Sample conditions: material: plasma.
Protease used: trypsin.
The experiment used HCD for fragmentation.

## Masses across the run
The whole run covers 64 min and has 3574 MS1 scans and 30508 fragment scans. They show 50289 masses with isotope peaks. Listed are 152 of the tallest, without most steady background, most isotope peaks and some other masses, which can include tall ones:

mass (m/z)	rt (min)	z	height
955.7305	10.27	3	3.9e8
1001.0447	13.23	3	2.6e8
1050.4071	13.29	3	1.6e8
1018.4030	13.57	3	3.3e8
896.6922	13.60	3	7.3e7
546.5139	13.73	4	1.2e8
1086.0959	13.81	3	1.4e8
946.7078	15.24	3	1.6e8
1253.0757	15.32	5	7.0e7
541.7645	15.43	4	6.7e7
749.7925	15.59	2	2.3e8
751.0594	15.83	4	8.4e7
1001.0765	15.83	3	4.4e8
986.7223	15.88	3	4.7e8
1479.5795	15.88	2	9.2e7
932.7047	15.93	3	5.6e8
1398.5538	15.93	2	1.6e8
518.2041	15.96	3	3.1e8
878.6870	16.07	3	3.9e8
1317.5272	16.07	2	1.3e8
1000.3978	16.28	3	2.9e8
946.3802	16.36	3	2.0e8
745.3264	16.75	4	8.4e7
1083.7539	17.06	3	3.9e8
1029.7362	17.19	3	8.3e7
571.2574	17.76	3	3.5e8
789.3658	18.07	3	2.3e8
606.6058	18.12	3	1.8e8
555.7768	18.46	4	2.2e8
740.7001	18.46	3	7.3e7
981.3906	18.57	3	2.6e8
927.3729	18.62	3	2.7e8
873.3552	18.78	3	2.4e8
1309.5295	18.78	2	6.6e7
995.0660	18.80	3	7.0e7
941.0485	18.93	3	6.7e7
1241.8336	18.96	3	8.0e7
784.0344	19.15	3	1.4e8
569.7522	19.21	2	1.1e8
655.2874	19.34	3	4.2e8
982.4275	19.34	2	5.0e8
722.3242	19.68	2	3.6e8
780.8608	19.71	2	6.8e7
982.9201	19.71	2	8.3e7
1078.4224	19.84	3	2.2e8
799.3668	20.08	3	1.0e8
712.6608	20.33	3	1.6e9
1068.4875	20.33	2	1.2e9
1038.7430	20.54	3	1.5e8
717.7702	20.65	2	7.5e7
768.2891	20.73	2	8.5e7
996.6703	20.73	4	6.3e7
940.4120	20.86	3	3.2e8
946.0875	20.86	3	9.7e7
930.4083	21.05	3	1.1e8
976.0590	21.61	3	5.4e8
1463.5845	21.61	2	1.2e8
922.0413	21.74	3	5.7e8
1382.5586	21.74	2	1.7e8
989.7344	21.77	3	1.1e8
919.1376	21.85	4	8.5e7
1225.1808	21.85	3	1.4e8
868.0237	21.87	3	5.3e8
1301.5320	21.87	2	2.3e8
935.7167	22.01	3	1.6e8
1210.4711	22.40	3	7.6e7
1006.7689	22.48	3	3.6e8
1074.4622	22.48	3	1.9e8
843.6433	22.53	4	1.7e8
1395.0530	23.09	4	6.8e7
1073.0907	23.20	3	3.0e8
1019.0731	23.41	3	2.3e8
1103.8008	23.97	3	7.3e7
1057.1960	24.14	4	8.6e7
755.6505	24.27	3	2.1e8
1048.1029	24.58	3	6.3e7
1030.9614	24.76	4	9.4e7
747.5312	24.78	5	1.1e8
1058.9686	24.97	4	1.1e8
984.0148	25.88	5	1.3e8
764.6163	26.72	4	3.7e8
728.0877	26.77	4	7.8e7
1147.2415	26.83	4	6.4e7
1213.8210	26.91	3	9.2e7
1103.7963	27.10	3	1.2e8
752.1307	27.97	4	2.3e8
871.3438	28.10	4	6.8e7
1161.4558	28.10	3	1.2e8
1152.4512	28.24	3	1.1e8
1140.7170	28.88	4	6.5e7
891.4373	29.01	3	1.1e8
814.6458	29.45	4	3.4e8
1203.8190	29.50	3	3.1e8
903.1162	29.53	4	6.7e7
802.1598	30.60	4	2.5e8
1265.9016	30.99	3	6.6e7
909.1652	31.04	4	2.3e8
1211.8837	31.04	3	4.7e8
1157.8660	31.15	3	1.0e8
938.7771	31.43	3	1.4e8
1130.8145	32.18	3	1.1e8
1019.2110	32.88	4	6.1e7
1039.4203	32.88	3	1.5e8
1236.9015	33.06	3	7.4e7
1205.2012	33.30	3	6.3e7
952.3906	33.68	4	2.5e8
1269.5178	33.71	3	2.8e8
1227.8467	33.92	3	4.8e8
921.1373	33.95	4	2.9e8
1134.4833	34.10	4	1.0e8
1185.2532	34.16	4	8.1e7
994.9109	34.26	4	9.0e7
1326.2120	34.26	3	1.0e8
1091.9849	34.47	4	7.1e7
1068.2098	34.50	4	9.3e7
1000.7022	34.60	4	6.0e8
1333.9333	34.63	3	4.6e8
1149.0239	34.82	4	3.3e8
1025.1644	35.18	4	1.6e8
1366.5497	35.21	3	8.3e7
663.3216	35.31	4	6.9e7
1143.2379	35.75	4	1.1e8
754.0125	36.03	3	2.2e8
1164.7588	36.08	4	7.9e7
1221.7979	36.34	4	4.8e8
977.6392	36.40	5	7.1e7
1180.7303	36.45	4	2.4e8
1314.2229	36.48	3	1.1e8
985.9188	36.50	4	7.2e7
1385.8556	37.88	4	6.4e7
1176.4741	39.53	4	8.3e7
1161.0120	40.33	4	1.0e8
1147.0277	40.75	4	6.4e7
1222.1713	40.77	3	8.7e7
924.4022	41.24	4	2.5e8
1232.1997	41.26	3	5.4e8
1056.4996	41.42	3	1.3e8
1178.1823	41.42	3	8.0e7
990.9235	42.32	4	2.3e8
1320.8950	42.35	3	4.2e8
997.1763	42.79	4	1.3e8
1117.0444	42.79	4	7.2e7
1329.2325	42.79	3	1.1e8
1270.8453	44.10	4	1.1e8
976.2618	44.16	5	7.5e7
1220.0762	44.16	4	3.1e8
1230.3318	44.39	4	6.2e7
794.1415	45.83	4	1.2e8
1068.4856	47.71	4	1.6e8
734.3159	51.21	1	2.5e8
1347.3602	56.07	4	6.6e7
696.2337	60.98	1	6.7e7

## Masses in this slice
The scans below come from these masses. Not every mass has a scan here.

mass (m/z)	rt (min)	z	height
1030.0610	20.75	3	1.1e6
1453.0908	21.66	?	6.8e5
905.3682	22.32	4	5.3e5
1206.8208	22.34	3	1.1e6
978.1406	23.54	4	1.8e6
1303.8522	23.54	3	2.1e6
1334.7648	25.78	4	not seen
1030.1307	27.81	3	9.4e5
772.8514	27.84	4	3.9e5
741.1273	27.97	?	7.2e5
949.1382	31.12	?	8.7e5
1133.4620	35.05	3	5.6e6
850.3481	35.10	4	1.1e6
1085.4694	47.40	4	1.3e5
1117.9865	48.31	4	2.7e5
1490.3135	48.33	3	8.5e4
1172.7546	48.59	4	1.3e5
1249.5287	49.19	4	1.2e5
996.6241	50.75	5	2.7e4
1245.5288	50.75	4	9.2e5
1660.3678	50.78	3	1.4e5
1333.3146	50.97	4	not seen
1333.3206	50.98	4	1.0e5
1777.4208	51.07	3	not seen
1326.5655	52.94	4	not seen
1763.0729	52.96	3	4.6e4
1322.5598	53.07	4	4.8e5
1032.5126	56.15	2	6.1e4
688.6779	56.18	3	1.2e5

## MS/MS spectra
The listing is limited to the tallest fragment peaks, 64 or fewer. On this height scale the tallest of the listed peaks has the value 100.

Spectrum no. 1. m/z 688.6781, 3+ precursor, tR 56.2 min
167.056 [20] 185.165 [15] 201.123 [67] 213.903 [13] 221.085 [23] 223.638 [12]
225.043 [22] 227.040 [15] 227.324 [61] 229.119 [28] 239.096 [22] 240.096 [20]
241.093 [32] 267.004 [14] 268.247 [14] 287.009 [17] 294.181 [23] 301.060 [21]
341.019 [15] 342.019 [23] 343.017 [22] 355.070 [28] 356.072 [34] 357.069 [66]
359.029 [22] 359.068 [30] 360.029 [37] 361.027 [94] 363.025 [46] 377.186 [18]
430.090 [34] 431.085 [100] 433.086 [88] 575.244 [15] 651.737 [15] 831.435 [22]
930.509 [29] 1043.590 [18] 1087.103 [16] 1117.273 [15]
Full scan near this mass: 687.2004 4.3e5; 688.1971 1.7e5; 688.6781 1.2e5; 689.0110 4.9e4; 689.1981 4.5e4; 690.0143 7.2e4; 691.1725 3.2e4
Peaks accounted for:
294.181,y2 +FK
831.435,y6
930.509,y7 +V
1043.590,y8 +L
229.119,b2 +DL
201.123,a2
Interpretation: DLDSQTMMVLVNYIFFK - 90%

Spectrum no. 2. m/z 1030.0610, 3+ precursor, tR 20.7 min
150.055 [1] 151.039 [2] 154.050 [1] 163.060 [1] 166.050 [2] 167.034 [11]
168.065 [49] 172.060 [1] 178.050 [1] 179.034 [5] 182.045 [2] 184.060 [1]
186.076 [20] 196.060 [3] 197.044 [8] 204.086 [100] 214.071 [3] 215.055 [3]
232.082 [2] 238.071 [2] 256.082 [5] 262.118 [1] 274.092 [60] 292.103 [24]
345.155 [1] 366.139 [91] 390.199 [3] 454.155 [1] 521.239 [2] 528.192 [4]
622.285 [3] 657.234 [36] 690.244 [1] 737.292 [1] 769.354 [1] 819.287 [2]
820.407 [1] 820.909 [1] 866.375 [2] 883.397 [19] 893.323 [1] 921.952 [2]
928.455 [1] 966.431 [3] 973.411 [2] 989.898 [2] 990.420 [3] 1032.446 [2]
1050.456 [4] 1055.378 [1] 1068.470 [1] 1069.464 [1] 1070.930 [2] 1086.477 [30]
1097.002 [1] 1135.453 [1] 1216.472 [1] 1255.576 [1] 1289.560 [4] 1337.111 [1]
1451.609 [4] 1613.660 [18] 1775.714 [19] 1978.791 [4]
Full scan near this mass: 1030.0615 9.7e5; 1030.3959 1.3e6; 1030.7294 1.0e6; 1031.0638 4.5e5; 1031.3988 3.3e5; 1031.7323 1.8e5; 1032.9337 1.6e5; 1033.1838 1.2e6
Peaks accounted for:
390.199,y3 +NEK
521.239,y4 +M
622.285,y5 +T
769.354,y6 +F
262.118,b2 +NF
737.292,b6
345.155,b3-H2O
168.065,HexNAc-2H2O
186.076,HexNAc-H2O
204.086,HexNAc
274.092,NeuAc-H2O
292.103,NeuAc
366.139,HexHexNAc
528.192,Hex2HexNAc
657.234,HexHexNAcNeuAc
883.397,Y0
1086.477,Y1
1289.560,Y2
1451.609,Y3
1613.660,Y4
1775.714,Y5
Interpretation: N(HexNAc4Hex5NeuAc2)FTMNEK - 90%

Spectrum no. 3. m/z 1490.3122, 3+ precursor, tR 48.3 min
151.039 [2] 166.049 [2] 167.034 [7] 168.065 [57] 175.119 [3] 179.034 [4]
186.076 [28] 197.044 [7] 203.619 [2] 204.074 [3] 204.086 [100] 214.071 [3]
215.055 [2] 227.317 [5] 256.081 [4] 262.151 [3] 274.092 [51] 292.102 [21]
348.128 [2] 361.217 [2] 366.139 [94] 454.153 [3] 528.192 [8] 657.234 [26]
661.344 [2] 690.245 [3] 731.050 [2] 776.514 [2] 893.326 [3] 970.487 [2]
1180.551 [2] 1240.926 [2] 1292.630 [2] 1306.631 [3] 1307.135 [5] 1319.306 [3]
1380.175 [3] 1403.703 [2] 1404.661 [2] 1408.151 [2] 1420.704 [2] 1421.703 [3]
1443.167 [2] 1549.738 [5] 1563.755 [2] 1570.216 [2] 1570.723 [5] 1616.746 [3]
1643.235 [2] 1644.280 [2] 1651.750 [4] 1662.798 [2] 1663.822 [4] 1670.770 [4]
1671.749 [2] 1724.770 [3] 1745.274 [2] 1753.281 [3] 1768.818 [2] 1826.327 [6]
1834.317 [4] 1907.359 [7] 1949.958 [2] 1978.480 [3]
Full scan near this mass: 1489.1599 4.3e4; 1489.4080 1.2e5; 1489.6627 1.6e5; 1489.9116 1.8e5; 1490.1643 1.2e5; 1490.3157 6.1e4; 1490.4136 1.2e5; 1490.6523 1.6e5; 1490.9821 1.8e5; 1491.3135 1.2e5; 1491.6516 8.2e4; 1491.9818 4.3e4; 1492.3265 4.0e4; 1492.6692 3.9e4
Peaks accounted for:
175.119,y1 +R
262.151,y2 +S
361.217,y3 +V
661.344,y5 +NW
1292.630,y10
1420.704,y11 +Q
1549.738,y12 +E
1662.798,y13 +L
1949.958,y16 +SSL
168.065,HexNAc-2H2O
186.076,HexNAc-H2O
204.086,HexNAc
274.092,NeuAc-H2O
292.102,NeuAc
366.139,HexHexNAc
528.192,Hex2HexNAc
657.234,HexHexNAcNeuAc
1306.631,Y1 2+
1408.151,Y2 2+
1570.216,Y4 2+
1307.135,Y1 2+ M+1
1421.703,y11 M+1
1570.723,Y4 2+ M+1
Interpretation: MLNTSSLLEQLNEQFNWVSR, glycosylated (about 2060 Da of glycan, composition uncertain) - 90%

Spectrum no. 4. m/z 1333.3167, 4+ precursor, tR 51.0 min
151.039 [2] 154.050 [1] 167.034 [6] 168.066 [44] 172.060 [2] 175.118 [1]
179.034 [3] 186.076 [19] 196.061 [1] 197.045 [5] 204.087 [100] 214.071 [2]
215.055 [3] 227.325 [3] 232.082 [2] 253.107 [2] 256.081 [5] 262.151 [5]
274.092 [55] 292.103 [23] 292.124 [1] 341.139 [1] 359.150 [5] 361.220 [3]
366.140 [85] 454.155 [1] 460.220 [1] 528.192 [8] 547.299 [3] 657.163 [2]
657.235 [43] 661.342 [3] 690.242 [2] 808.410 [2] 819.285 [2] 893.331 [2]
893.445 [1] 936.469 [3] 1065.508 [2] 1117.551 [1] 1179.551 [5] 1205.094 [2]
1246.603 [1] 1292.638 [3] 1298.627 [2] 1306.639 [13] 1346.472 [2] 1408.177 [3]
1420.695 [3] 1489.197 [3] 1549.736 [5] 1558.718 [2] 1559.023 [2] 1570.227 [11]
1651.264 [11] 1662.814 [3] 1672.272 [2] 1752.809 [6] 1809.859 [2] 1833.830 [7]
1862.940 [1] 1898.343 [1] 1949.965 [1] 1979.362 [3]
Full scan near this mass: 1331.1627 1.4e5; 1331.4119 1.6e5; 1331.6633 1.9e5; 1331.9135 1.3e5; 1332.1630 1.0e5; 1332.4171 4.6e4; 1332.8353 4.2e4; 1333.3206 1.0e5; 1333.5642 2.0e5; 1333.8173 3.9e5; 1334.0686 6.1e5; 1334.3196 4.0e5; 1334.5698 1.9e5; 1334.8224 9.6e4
Peaks accounted for:
175.118,y1 +R
262.151,y2 +S
361.220,y3 +V
547.299,y4 +W
661.342,y5 +N
808.410,y6 +F
936.469,y7 +Q
1065.508,y8 +E
1179.551,y9 +N
1292.638,y10 +L
1420.695,y11 +Q
1549.736,y12 +E
1662.814,y13 +L
1862.940,y15 +SL
1949.965,y16 +S
460.220,b4
1117.551,b10
168.066,HexNAc-2H2O
186.076,HexNAc-H2O
204.087,HexNAc
274.092,NeuAc-H2O
292.103,NeuAc
366.140,HexHexNAc
528.192,Hex2HexNAc
657.235,HexHexNAcNeuAc
1205.094,Y0 2+
1306.639,Y1 2+
1408.177,Y2 2+
1489.197,Y3 2+
1570.227,Y4 2+
1651.264,Y5 2+
Interpretation: MLNTSSLLEQLNEQFNWVSR with an N-glycan of about 2920 Da, composition not settled, taking the precursor as the M+1 isotope peak - 90%

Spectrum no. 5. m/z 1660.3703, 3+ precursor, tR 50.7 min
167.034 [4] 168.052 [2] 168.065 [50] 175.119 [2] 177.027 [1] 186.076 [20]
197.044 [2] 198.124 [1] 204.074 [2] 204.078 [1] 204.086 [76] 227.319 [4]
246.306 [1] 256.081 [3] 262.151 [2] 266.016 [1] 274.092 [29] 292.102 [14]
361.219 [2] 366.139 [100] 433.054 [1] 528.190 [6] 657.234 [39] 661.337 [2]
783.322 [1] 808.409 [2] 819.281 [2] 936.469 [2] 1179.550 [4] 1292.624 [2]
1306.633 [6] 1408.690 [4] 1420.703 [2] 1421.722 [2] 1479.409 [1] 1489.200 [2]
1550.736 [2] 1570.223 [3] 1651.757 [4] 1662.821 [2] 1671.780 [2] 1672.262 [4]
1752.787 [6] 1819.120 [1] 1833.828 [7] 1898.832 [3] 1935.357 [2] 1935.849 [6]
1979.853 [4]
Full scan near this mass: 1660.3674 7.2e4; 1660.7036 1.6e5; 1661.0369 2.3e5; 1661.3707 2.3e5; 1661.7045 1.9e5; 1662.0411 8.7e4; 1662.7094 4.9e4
Peaks accounted for:
175.119,y1 +R
262.151,y2 +S
361.219,y3 +V
661.337,y5 +NW
808.409,y6 +F
936.469,y7 +Q
1179.550,y9 +NE
1292.624,y10 +L
1420.703,y11 +Q
1662.821,y13 +LE
168.065,HexNAc-2H2O
186.076,HexNAc-H2O
204.086,HexNAc
274.092,NeuAc-H2O
292.102,NeuAc
366.139,HexHexNAc
528.190,Hex2HexNAc
657.234,HexHexNAcNeuAc
1306.633,Y1 2+
1489.200,Y3 2+
1570.223,Y4 2+
Interpretation: MLN(HexNAc5Hex6NeuAc2)TSSLLEQLNEQFNWVSR - 90%

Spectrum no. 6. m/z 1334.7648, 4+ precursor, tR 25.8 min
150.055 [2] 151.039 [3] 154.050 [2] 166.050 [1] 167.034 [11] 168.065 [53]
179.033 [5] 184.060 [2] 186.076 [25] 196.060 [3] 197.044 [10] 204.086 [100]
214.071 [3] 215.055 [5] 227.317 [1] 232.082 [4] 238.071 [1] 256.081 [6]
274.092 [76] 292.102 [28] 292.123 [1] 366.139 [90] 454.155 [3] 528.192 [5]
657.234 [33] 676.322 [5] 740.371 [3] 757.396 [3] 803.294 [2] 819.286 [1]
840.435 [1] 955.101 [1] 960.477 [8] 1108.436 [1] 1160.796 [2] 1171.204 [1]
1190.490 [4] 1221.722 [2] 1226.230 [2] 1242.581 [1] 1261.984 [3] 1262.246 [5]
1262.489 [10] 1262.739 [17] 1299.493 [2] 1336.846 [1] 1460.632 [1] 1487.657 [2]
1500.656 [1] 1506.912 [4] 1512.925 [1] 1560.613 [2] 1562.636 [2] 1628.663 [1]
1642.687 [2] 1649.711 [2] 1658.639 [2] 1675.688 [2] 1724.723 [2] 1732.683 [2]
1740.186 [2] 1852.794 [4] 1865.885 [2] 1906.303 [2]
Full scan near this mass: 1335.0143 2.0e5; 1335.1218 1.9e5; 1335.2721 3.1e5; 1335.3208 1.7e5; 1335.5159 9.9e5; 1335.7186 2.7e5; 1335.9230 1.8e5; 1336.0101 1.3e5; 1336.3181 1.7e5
Peaks accounted for: none made
Interpretation: none found

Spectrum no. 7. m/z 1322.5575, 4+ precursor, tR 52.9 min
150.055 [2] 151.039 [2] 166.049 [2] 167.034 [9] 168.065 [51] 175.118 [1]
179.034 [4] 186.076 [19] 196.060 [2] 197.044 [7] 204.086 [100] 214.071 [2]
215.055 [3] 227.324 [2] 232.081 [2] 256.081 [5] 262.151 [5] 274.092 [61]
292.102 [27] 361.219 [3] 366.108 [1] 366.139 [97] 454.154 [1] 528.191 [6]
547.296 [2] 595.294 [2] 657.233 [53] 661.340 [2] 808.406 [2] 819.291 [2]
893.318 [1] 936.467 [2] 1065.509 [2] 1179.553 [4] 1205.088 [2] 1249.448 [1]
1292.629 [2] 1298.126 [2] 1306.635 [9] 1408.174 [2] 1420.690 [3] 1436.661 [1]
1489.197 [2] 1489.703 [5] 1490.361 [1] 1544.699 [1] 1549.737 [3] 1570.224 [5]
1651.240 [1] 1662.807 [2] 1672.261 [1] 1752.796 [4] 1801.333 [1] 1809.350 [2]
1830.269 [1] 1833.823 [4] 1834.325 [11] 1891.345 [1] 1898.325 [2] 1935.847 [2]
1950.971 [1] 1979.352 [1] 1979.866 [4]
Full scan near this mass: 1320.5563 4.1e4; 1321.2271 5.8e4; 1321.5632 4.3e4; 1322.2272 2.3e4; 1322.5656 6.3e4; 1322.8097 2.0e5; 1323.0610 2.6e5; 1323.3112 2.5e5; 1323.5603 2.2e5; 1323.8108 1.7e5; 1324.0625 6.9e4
Peaks accounted for:
175.118,y1 +R
262.151,y2 +S
361.219,y3 +V
547.296,y4 +W
661.340,y5 +N
808.406,y6 +F
936.467,y7 +Q
1065.509,y8 +E
1179.553,y9 +N
1292.629,y10 +L
1420.690,y11 +Q
1549.737,y12 +E
1662.807,y13 +L
168.065,HexNAc-2H2O
186.076,HexNAc-H2O
204.086,HexNAc
274.092,NeuAc-H2O
292.102,NeuAc
366.139,HexHexNAc
528.191,Hex2HexNAc
657.233,HexHexNAcNeuAc
1205.088,Y0 2+
1306.635,Y1 2+
1408.174,Y2 2+
1489.197,Y3 2+
1570.224,Y4 2+
1651.240,Y5 2+
1489.703,Y3 2+ M+1
Interpretation: MLNTSSLLEQLNEQFNWVSR with an N-glycan of about 2878 Da, composition not settled - 90%

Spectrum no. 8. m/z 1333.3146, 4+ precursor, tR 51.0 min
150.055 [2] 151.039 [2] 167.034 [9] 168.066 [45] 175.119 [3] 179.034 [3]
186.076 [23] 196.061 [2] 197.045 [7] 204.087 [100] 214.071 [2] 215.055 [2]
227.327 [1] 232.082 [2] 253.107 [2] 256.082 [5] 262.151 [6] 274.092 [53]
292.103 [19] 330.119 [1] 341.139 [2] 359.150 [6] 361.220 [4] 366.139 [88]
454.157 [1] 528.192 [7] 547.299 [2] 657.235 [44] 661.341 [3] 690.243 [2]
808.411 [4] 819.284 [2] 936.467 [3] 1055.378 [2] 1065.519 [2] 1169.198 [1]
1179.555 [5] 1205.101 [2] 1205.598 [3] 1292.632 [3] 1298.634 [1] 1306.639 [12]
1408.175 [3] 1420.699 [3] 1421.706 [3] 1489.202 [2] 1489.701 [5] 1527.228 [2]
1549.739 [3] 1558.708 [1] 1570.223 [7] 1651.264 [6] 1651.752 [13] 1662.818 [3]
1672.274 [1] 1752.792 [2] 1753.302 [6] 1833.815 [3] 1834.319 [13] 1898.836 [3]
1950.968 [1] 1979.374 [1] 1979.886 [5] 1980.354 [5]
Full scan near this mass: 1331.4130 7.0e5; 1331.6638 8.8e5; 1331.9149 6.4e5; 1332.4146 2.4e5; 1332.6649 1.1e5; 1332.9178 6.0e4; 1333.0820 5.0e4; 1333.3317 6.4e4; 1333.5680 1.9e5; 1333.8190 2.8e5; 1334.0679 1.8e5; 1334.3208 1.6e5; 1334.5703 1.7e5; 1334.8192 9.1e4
Peaks accounted for:
175.119,y1 +R
262.151,y2 +S
361.220,y3 +V
547.299,y4 +W
661.341,y5 +N
808.411,y6 +F
936.467,y7 +Q
1065.519,y8 +E
1179.555,y9 +N
1292.632,y10 +L
1420.699,y11 +Q
1549.739,y12 +E
1662.818,y13 +L
168.066,HexNAc-2H2O
186.076,HexNAc-H2O
204.087,HexNAc
274.092,NeuAc-H2O
292.103,NeuAc
366.139,HexHexNAc
528.192,Hex2HexNAc
657.235,HexHexNAcNeuAc
1205.101,Y0 2+
1306.639,Y1 2+
1408.175,Y2 2+
1489.202,Y3 2+
1570.223,Y4 2+
1651.264,Y5 2+
1205.598,Y0 2+ M+1
1421.706,y11 M+1
1489.701,Y3 2+ M+1
1651.752,Y5 2+ M+1
Interpretation: MLNTSSLLEQLNEQFNWVSR, glycosylated (about 2920 Da of glycan, composition uncertain), taking the precursor as the M+1 isotope peak - 90%

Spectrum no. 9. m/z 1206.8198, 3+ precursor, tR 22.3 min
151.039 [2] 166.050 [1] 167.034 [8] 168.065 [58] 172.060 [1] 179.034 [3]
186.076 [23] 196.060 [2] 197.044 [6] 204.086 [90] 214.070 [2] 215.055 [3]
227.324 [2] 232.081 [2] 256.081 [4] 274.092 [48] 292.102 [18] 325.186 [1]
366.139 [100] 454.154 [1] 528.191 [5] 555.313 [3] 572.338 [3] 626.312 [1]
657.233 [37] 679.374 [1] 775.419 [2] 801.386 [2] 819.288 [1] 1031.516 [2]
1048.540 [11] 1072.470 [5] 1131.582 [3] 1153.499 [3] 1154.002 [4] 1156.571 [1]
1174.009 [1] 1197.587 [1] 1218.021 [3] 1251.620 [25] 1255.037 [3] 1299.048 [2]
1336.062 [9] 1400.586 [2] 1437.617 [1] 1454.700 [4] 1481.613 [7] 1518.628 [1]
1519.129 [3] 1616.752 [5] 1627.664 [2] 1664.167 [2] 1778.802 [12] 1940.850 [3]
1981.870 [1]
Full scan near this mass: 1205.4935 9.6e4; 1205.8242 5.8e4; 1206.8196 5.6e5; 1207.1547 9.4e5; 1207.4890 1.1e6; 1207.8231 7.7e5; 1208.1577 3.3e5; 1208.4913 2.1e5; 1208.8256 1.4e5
Peaks accounted for:
572.338,y5
801.386,b8
555.313,y5-NH3
168.065,HexNAc-2H2O
186.076,HexNAc-H2O
204.086,HexNAc
274.092,NeuAc-H2O
292.102,NeuAc
366.139,HexHexNAc
528.191,Hex2HexNAc
626.312,Y1 2+
657.233,HexHexNAcNeuAc
1048.540,Y0
1251.620,Y1
1454.700,Y2
1616.752,Y3
1778.802,Y4
1940.850,Y5
325.186,PNL internal
Interpretation: AFGSNPN(HexNAc5Hex6NeuAc2)LTK - 90%

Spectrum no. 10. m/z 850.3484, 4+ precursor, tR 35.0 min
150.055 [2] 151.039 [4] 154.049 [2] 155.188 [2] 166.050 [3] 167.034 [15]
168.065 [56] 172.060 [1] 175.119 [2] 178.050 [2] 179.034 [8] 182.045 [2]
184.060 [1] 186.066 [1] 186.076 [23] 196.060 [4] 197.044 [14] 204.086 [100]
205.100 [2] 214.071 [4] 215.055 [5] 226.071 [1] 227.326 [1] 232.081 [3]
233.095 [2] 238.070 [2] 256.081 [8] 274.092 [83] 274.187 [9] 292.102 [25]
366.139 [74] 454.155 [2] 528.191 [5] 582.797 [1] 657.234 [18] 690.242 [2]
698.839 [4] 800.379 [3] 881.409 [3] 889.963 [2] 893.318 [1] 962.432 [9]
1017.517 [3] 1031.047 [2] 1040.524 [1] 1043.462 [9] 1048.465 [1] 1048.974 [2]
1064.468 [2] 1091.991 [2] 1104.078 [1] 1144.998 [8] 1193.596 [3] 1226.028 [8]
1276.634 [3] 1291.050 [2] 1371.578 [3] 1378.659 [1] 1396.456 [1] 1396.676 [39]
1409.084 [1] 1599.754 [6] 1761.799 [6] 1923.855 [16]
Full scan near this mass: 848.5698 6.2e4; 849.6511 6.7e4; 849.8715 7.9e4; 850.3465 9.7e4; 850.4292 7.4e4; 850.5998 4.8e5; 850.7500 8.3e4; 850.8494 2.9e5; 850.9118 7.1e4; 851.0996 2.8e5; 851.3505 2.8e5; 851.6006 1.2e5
Peaks accounted for:
175.119,y1 +R
274.187,y2 +V
233.095,b2 +TM
205.100,a2
168.065,HexNAc-2H2O
186.076,HexNAc-H2O
204.086,HexNAc
274.092,NeuAc-H2O
292.102,NeuAc
366.139,HexHexNAc
528.191,Hex2HexNAc
657.234,HexHexNAcNeuAc
698.839,Y1 2+
800.379,Y2 2+
881.409,Y3 2+
962.432,Y4 2+
1043.462,Y5 2+
1193.596,Y0
1396.676,Y1
1599.754,Y2
1761.799,Y3
1923.855,Y4
Interpretation: TMFPN(HexNAc4Hex5NeuAc2)LTDVR - 90%

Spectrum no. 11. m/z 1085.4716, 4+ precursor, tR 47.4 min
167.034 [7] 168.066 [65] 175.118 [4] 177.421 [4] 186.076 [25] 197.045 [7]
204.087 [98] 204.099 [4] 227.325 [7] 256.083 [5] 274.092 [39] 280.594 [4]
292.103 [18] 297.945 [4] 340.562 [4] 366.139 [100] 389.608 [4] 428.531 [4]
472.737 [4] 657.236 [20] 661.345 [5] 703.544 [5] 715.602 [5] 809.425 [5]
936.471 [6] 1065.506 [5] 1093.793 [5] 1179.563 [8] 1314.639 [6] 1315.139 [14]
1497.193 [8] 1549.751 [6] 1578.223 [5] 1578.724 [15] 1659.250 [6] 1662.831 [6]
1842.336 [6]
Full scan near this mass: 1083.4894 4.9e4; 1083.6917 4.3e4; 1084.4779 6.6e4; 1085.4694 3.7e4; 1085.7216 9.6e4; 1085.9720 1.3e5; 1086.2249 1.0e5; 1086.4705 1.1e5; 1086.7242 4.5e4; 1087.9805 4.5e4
Peaks accounted for:
175.118,y1 +R
661.345,y5
936.471,y7 +QF
1065.506,y8 +E
1179.563,y9 +N
1549.751,y12 +EQL
1662.831,y13 +L
168.066,HexNAc-2H2O
186.076,HexNAc-H2O
204.087,HexNAc
274.092,NeuAc-H2O
292.103,NeuAc
366.139,HexHexNAc
657.236,HexHexNAcNeuAc
1314.639,Y1 2+
1497.193,Y3 2+
1578.223,Y4 2+
1659.250,Y5 2+
1315.139,Y1 2+ M+1
1578.724,Y4 2+ M+1
Interpretation: M(ox)LN(HexNAc4Hex5NeuAc1)TSSLLEQLNEQFNWVSR - 90%

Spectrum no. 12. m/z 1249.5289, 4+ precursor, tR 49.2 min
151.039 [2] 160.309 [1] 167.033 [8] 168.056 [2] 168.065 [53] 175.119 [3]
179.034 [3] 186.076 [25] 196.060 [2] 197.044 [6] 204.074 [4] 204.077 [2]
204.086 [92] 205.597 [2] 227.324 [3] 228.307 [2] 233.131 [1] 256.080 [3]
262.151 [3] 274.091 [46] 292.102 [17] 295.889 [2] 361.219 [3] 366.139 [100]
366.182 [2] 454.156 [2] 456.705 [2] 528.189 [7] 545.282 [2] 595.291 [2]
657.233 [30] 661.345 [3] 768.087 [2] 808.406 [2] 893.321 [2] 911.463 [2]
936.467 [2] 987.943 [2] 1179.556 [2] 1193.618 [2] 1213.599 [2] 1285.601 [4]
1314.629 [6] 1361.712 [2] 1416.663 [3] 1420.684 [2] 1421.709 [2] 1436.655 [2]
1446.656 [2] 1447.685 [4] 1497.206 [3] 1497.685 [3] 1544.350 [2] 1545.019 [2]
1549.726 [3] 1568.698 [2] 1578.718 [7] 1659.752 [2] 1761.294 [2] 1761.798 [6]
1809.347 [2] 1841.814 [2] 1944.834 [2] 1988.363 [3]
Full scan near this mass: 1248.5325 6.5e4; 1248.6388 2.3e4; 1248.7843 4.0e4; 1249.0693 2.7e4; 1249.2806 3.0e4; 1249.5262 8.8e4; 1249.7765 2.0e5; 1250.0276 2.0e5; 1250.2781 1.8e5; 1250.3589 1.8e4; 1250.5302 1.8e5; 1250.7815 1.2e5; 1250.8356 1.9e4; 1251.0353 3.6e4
Peaks accounted for:
175.119,y1 +R
262.151,y2 +S
361.219,y3 +V
661.345,y5 +NW
808.406,y6 +F
936.467,y7 +Q
1179.556,y9 +NE
1420.684,y11 +QL
1549.726,y12 +E
233.131,a2
168.065,HexNAc-2H2O
186.076,HexNAc-H2O
204.086,HexNAc
274.091,NeuAc-H2O
292.102,NeuAc
366.139,HexHexNAc
528.189,Hex2HexNAc
657.233,HexHexNAcNeuAc
1314.629,Y1 2+
1497.206,Y3 2+
Interpretation: M(ox)LN(HexNAc5Hex6NeuAc2)TSSLLEQLNEQFNWVSR - 90%

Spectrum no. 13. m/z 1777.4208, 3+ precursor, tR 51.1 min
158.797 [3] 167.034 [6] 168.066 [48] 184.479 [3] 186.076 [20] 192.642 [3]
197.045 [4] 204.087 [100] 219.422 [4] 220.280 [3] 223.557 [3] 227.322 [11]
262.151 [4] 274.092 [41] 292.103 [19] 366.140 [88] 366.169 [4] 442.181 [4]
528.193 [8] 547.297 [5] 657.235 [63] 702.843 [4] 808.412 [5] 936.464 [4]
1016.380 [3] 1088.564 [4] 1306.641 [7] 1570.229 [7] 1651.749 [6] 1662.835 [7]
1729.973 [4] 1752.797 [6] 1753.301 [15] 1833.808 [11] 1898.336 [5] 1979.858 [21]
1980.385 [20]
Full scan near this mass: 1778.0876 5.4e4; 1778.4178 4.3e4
Peaks accounted for:
262.151,y2 +SR
547.297,y4 +WV
808.412,y6 +FN
936.464,y7 +Q
1662.835,y13
168.066,HexNAc-2H2O
186.076,HexNAc-H2O
204.087,HexNAc
274.092,NeuAc-H2O
292.103,NeuAc
366.140,HexHexNAc
528.193,Hex2HexNAc
657.235,HexHexNAcNeuAc
1306.641,Y1 2+
1570.229,Y4 2+
Interpretation: MLNTSSLLEQLNEQFNWVSR with an N-glycan of about 2920 Da, composition not settled, taking the precursor as the M+1 isotope peak - 90%

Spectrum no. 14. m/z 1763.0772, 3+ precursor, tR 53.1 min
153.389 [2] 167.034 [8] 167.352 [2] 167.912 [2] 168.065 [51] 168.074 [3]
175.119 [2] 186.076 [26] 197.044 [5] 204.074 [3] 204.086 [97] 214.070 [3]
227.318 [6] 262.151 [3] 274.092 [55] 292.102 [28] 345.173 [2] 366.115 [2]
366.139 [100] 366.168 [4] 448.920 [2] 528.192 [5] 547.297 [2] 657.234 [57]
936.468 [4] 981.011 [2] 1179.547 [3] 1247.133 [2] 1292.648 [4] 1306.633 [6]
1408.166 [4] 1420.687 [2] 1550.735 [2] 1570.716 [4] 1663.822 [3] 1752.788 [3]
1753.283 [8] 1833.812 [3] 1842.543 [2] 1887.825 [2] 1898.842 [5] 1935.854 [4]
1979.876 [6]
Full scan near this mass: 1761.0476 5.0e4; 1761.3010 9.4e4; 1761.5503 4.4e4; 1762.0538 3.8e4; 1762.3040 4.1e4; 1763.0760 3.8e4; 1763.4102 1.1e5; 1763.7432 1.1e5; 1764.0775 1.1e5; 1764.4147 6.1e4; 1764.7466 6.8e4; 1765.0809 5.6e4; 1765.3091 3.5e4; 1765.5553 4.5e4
Peaks accounted for:
175.119,y1 +R
262.151,y2 +S
547.297,y4 +WV
936.468,y7 +QFN
1179.547,y9 +NE
1292.648,y10 +L
1420.687,y11 +Q
168.065,HexNAc-2H2O
186.076,HexNAc-H2O
204.086,HexNAc
274.092,NeuAc-H2O
292.102,NeuAc
366.139,HexHexNAc
528.192,Hex2HexNAc
657.234,HexHexNAcNeuAc
1306.633,Y1 2+
1408.166,Y2 2+
Interpretation: MLNTSSLLEQLNEQFNWVSR, glycosylated (about 2878 Da of glycan, composition uncertain) - 90%

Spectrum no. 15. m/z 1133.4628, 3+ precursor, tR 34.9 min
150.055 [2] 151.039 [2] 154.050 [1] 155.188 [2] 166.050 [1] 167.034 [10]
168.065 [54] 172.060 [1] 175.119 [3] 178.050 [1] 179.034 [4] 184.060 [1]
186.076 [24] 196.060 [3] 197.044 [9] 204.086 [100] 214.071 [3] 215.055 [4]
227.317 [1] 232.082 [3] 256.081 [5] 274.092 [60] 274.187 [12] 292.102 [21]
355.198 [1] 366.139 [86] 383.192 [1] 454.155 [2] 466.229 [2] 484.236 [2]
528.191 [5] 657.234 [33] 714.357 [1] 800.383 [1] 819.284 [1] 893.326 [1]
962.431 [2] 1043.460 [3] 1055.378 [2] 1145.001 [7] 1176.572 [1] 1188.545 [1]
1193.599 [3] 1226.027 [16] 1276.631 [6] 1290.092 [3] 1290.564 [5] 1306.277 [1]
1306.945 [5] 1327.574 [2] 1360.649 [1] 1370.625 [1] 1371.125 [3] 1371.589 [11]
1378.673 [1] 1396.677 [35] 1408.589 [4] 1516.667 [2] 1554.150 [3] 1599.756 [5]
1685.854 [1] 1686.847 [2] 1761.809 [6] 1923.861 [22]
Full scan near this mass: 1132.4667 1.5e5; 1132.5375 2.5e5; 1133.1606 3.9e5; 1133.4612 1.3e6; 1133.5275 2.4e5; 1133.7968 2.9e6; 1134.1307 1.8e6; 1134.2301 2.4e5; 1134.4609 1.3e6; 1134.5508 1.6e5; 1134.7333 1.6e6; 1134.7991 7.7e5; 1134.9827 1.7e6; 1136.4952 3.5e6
Peaks accounted for:
175.119,y1 +R
274.187,y2 +V
168.065,HexNAc-2H2O
186.076,HexNAc-H2O
204.086,HexNAc
274.092,NeuAc-H2O
292.102,NeuAc
366.139,HexHexNAc
466.229,Y1 3+
528.191,Hex2HexNAc
657.234,HexHexNAcNeuAc
800.383,Y2 2+
962.431,Y4 2+
1043.460,Y5 2+
1193.599,Y0
1396.677,Y1
1599.756,Y2
1761.809,Y3
1923.861,Y4
Interpretation: TMFPN(HexNAc4Hex5NeuAc2)LTDVR - 90%

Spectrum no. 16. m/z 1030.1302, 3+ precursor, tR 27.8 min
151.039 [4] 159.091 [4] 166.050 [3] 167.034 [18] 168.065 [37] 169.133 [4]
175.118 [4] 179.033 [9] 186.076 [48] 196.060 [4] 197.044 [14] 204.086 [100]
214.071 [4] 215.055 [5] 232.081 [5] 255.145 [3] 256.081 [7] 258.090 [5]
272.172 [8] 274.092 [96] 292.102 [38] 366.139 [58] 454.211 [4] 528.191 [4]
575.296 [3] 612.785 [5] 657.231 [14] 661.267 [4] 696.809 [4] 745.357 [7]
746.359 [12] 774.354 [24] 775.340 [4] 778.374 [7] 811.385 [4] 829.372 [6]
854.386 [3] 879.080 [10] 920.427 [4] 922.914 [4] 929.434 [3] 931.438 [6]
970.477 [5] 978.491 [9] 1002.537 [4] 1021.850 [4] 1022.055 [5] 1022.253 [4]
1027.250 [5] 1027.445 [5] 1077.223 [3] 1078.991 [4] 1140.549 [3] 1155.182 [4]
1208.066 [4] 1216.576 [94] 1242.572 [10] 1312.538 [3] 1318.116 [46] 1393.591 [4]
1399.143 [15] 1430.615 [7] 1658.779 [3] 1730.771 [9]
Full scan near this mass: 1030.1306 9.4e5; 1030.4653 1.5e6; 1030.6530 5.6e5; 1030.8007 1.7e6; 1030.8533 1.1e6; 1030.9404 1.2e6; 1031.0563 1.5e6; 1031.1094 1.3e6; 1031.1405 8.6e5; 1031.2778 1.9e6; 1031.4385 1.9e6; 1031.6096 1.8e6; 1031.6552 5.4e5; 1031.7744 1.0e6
Peaks accounted for:
175.118,y1 +R
272.172,y2 +P
575.296,y5 +AMT
1002.537,y9
1658.779,y15
661.267,b5
774.354,b6 +I
970.477,b8 +PV
1430.615,b12
829.372,b14 2+ +QV
929.434,b16 2+ +TV
255.145,y2-NH3
854.386,b7-NH3
920.427,b16-H2O 2+
746.359,a6
168.065,HexNAc-2H2O
186.076,HexNAc-H2O
204.086,HexNAc
274.092,NeuAc-H2O
292.102,NeuAc
366.139,HexHexNAc
657.231,HexHexNAcNeuAc
811.385,Y0 3+
879.080,Y1 3+
1216.576,Y0 2+
1318.116,Y1 2+
Interpretation: RQEC(cam)SIPVC(cam)GQDQVTVAMTPR with O-linked sugar of composition HexNAc1Hex1NeuAc1 (+656.228 Da); the site is not settled - 90%

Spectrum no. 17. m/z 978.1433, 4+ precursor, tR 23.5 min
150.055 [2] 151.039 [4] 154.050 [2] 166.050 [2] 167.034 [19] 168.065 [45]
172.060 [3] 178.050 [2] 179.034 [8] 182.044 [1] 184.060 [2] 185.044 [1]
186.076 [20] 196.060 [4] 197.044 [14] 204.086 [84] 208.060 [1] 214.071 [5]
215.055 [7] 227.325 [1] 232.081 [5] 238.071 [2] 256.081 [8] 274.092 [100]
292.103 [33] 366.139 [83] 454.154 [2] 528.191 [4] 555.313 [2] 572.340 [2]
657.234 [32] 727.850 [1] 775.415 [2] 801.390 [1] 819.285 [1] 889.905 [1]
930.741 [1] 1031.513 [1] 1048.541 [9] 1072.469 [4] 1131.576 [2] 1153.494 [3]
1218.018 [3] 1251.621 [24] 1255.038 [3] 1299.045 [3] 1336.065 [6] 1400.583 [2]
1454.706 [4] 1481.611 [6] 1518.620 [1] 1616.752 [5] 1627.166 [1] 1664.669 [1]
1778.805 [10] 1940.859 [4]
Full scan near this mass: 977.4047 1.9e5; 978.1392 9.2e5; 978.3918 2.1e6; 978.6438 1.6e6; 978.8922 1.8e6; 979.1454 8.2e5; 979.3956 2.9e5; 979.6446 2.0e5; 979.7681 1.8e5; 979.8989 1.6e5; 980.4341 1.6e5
Peaks accounted for:
572.340,y5
801.390,b8
555.313,y5-NH3
168.065,HexNAc-2H2O
186.076,HexNAc-H2O
204.086,HexNAc
274.092,NeuAc-H2O
292.103,NeuAc
366.139,HexHexNAc
528.191,Hex2HexNAc
657.234,HexHexNAcNeuAc
727.850,Y2 2+
889.905,Y4 2+
1048.541,Y0
1251.621,Y1
1454.706,Y2
1616.752,Y3
1778.805,Y4
1940.859,Y5
Interpretation: AFGSNPN(HexNAc5Hex6NeuAc3)LTK - 90%

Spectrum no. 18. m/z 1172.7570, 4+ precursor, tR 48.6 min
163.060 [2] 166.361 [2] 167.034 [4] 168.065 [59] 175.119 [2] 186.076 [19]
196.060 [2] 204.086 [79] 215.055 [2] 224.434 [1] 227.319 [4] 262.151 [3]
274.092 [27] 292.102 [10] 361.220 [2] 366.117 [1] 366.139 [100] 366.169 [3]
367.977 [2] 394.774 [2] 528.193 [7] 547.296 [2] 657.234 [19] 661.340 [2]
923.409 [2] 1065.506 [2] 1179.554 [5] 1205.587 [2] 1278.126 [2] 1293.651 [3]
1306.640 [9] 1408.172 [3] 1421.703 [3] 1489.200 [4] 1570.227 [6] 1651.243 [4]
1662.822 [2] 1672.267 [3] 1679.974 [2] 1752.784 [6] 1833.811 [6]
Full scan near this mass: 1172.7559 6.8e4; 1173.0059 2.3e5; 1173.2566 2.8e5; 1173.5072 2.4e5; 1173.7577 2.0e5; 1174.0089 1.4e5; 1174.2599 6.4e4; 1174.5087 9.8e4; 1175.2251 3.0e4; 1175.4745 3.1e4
Peaks accounted for:
175.119,y1 +R
262.151,y2 +S
361.220,y3 +V
547.296,y4 +W
661.340,y5 +N
1065.506,y8 +EQF
1179.554,y9 +N
1662.822,y13
168.065,HexNAc-2H2O
186.076,HexNAc-H2O
204.086,HexNAc
274.092,NeuAc-H2O
292.102,NeuAc
366.139,HexHexNAc
528.193,Hex2HexNAc
657.234,HexHexNAcNeuAc
1306.640,Y1 2+
1408.172,Y2 2+
1489.200,Y3 2+
1570.227,Y4 2+
1651.243,Y5 2+
Interpretation: MLN(HexNAc5Hex6NeuAc1)TSSLLEQLNEQFNWVSR - 90%

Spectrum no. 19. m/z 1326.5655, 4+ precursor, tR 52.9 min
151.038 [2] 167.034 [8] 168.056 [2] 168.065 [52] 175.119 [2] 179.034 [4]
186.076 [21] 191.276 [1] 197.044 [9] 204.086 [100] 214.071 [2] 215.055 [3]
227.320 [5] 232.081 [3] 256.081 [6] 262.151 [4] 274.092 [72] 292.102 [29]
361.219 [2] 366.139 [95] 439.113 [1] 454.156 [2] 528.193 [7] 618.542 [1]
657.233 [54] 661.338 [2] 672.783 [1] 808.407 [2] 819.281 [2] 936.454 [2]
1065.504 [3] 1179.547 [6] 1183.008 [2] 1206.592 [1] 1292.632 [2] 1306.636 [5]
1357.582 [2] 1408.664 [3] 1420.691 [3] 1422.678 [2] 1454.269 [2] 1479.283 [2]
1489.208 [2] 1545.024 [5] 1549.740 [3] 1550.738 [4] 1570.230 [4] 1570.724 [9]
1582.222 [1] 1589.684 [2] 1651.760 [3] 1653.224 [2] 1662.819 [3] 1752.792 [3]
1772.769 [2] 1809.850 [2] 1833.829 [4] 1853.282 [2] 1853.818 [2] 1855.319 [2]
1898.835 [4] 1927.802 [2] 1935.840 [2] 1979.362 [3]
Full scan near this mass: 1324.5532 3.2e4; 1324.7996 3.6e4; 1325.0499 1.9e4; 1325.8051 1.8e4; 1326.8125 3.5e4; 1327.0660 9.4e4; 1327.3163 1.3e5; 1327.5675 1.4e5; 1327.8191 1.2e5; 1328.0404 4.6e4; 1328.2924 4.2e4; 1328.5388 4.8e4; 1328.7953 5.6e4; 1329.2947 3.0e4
Peaks accounted for:
175.119,y1 +R
262.151,y2 +S
361.219,y3 +V
661.338,y5 +NW
808.407,y6 +F
936.454,y7 +Q
1065.504,y8 +E
1179.547,y9 +N
1292.632,y10 +L
1420.691,y11 +Q
1549.740,y12 +E
1662.819,y13 +L
168.065,HexNAc-2H2O
186.076,HexNAc-H2O
204.086,HexNAc
274.092,NeuAc-H2O
292.102,NeuAc
366.139,HexHexNAc
528.193,Hex2HexNAc
657.233,HexHexNAcNeuAc
1306.636,Y1 2+
1489.208,Y3 2+
1570.230,Y4 2+
1550.738,y12 M+1
1570.724,Y4 2+ M+1
Interpretation: MLNTSSLLEQLNEQFNWVSR with an N-glycan of about 2894 Da, composition not settled - 90%

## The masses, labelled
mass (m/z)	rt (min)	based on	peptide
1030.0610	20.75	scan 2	N(HexNAc4Hex5NeuAc2)FTMNEK
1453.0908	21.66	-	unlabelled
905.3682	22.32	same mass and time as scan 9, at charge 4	AFGSNPN(HexNAc5Hex6NeuAc2)LTK
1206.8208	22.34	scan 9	AFGSNPN(HexNAc5Hex6NeuAc2)LTK
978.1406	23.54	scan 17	AFGSNPN(HexNAc5Hex6NeuAc3)LTK
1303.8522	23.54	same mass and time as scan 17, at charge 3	AFGSNPN(HexNAc5Hex6NeuAc3)LTK
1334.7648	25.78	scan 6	unlabelled
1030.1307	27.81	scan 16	RQEC(cam)SIPVC(cam)GQDQVTVAMTPR with O-linked sugar of composition HexNAc1Hex1NeuAc1 (+656.228 Da); the site is not settled
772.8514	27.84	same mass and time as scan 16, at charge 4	RQEC(cam)SIPVC(cam)GQDQVTVAMTPR, carrying O-linked sugar of composition HexNAc1Hex1NeuAc1 (+656.228 Da) at an undetermined site
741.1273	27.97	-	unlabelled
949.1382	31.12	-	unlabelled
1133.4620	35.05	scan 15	TMFPN(HexNAc4Hex5NeuAc2)LTDVR
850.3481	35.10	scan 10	TMFPN(HexNAc4Hex5NeuAc2)LTDVR
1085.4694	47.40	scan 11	M(ox)LN(HexNAc4Hex5NeuAc1)TSSLLEQLNEQFNWVSR
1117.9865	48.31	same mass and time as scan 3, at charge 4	MLNTSSLLEQLNEQFNWVSR with an N-glycan of about 2060 Da, composition not settled
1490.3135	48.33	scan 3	MLNTSSLLEQLNEQFNWVSR plus an N-glycan near 2060 Da; its composition is open
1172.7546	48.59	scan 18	MLN(HexNAc5Hex6NeuAc1)TSSLLEQLNEQFNWVSR
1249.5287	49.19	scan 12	M(ox)LN(HexNAc5Hex6NeuAc2)TSSLLEQLNEQFNWVSR
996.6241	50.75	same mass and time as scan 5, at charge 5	MLN(HexNAc5Hex6NeuAc2)TSSLLEQLNEQFNWVSR
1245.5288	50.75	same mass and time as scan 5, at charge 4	MLN(HexNAc5Hex6NeuAc2)TSSLLEQLNEQFNWVSR
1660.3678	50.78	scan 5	MLN(HexNAc5Hex6NeuAc2)TSSLLEQLNEQFNWVSR
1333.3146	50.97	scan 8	MLNTSSLLEQLNEQFNWVSR, glycosylated (about 2920 Da of glycan, composition uncertain), taking the precursor as the M+1 isotope peak
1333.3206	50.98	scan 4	MLNTSSLLEQLNEQFNWVSR, glycosylated (about 2920 Da of glycan, composition uncertain), taking the precursor as the M+1 isotope peak
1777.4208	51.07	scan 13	MLNTSSLLEQLNEQFNWVSR plus an N-glycan near 2920 Da; its composition is open, taking the precursor as the M+1 isotope peak
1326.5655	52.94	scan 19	MLNTSSLLEQLNEQFNWVSR with an N-glycan of about 2894 Da, composition not settled
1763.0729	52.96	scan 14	MLNTSSLLEQLNEQFNWVSR plus an N-glycan near 2878 Da; its composition is open
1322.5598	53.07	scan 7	MLNTSSLLEQLNEQFNWVSR carrying about 2878 Da of N-glycan of unsettled composition
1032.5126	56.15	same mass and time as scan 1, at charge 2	DLDSQTMMVLVNYIFFK
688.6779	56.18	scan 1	DLDSQTMMVLVNYIFFK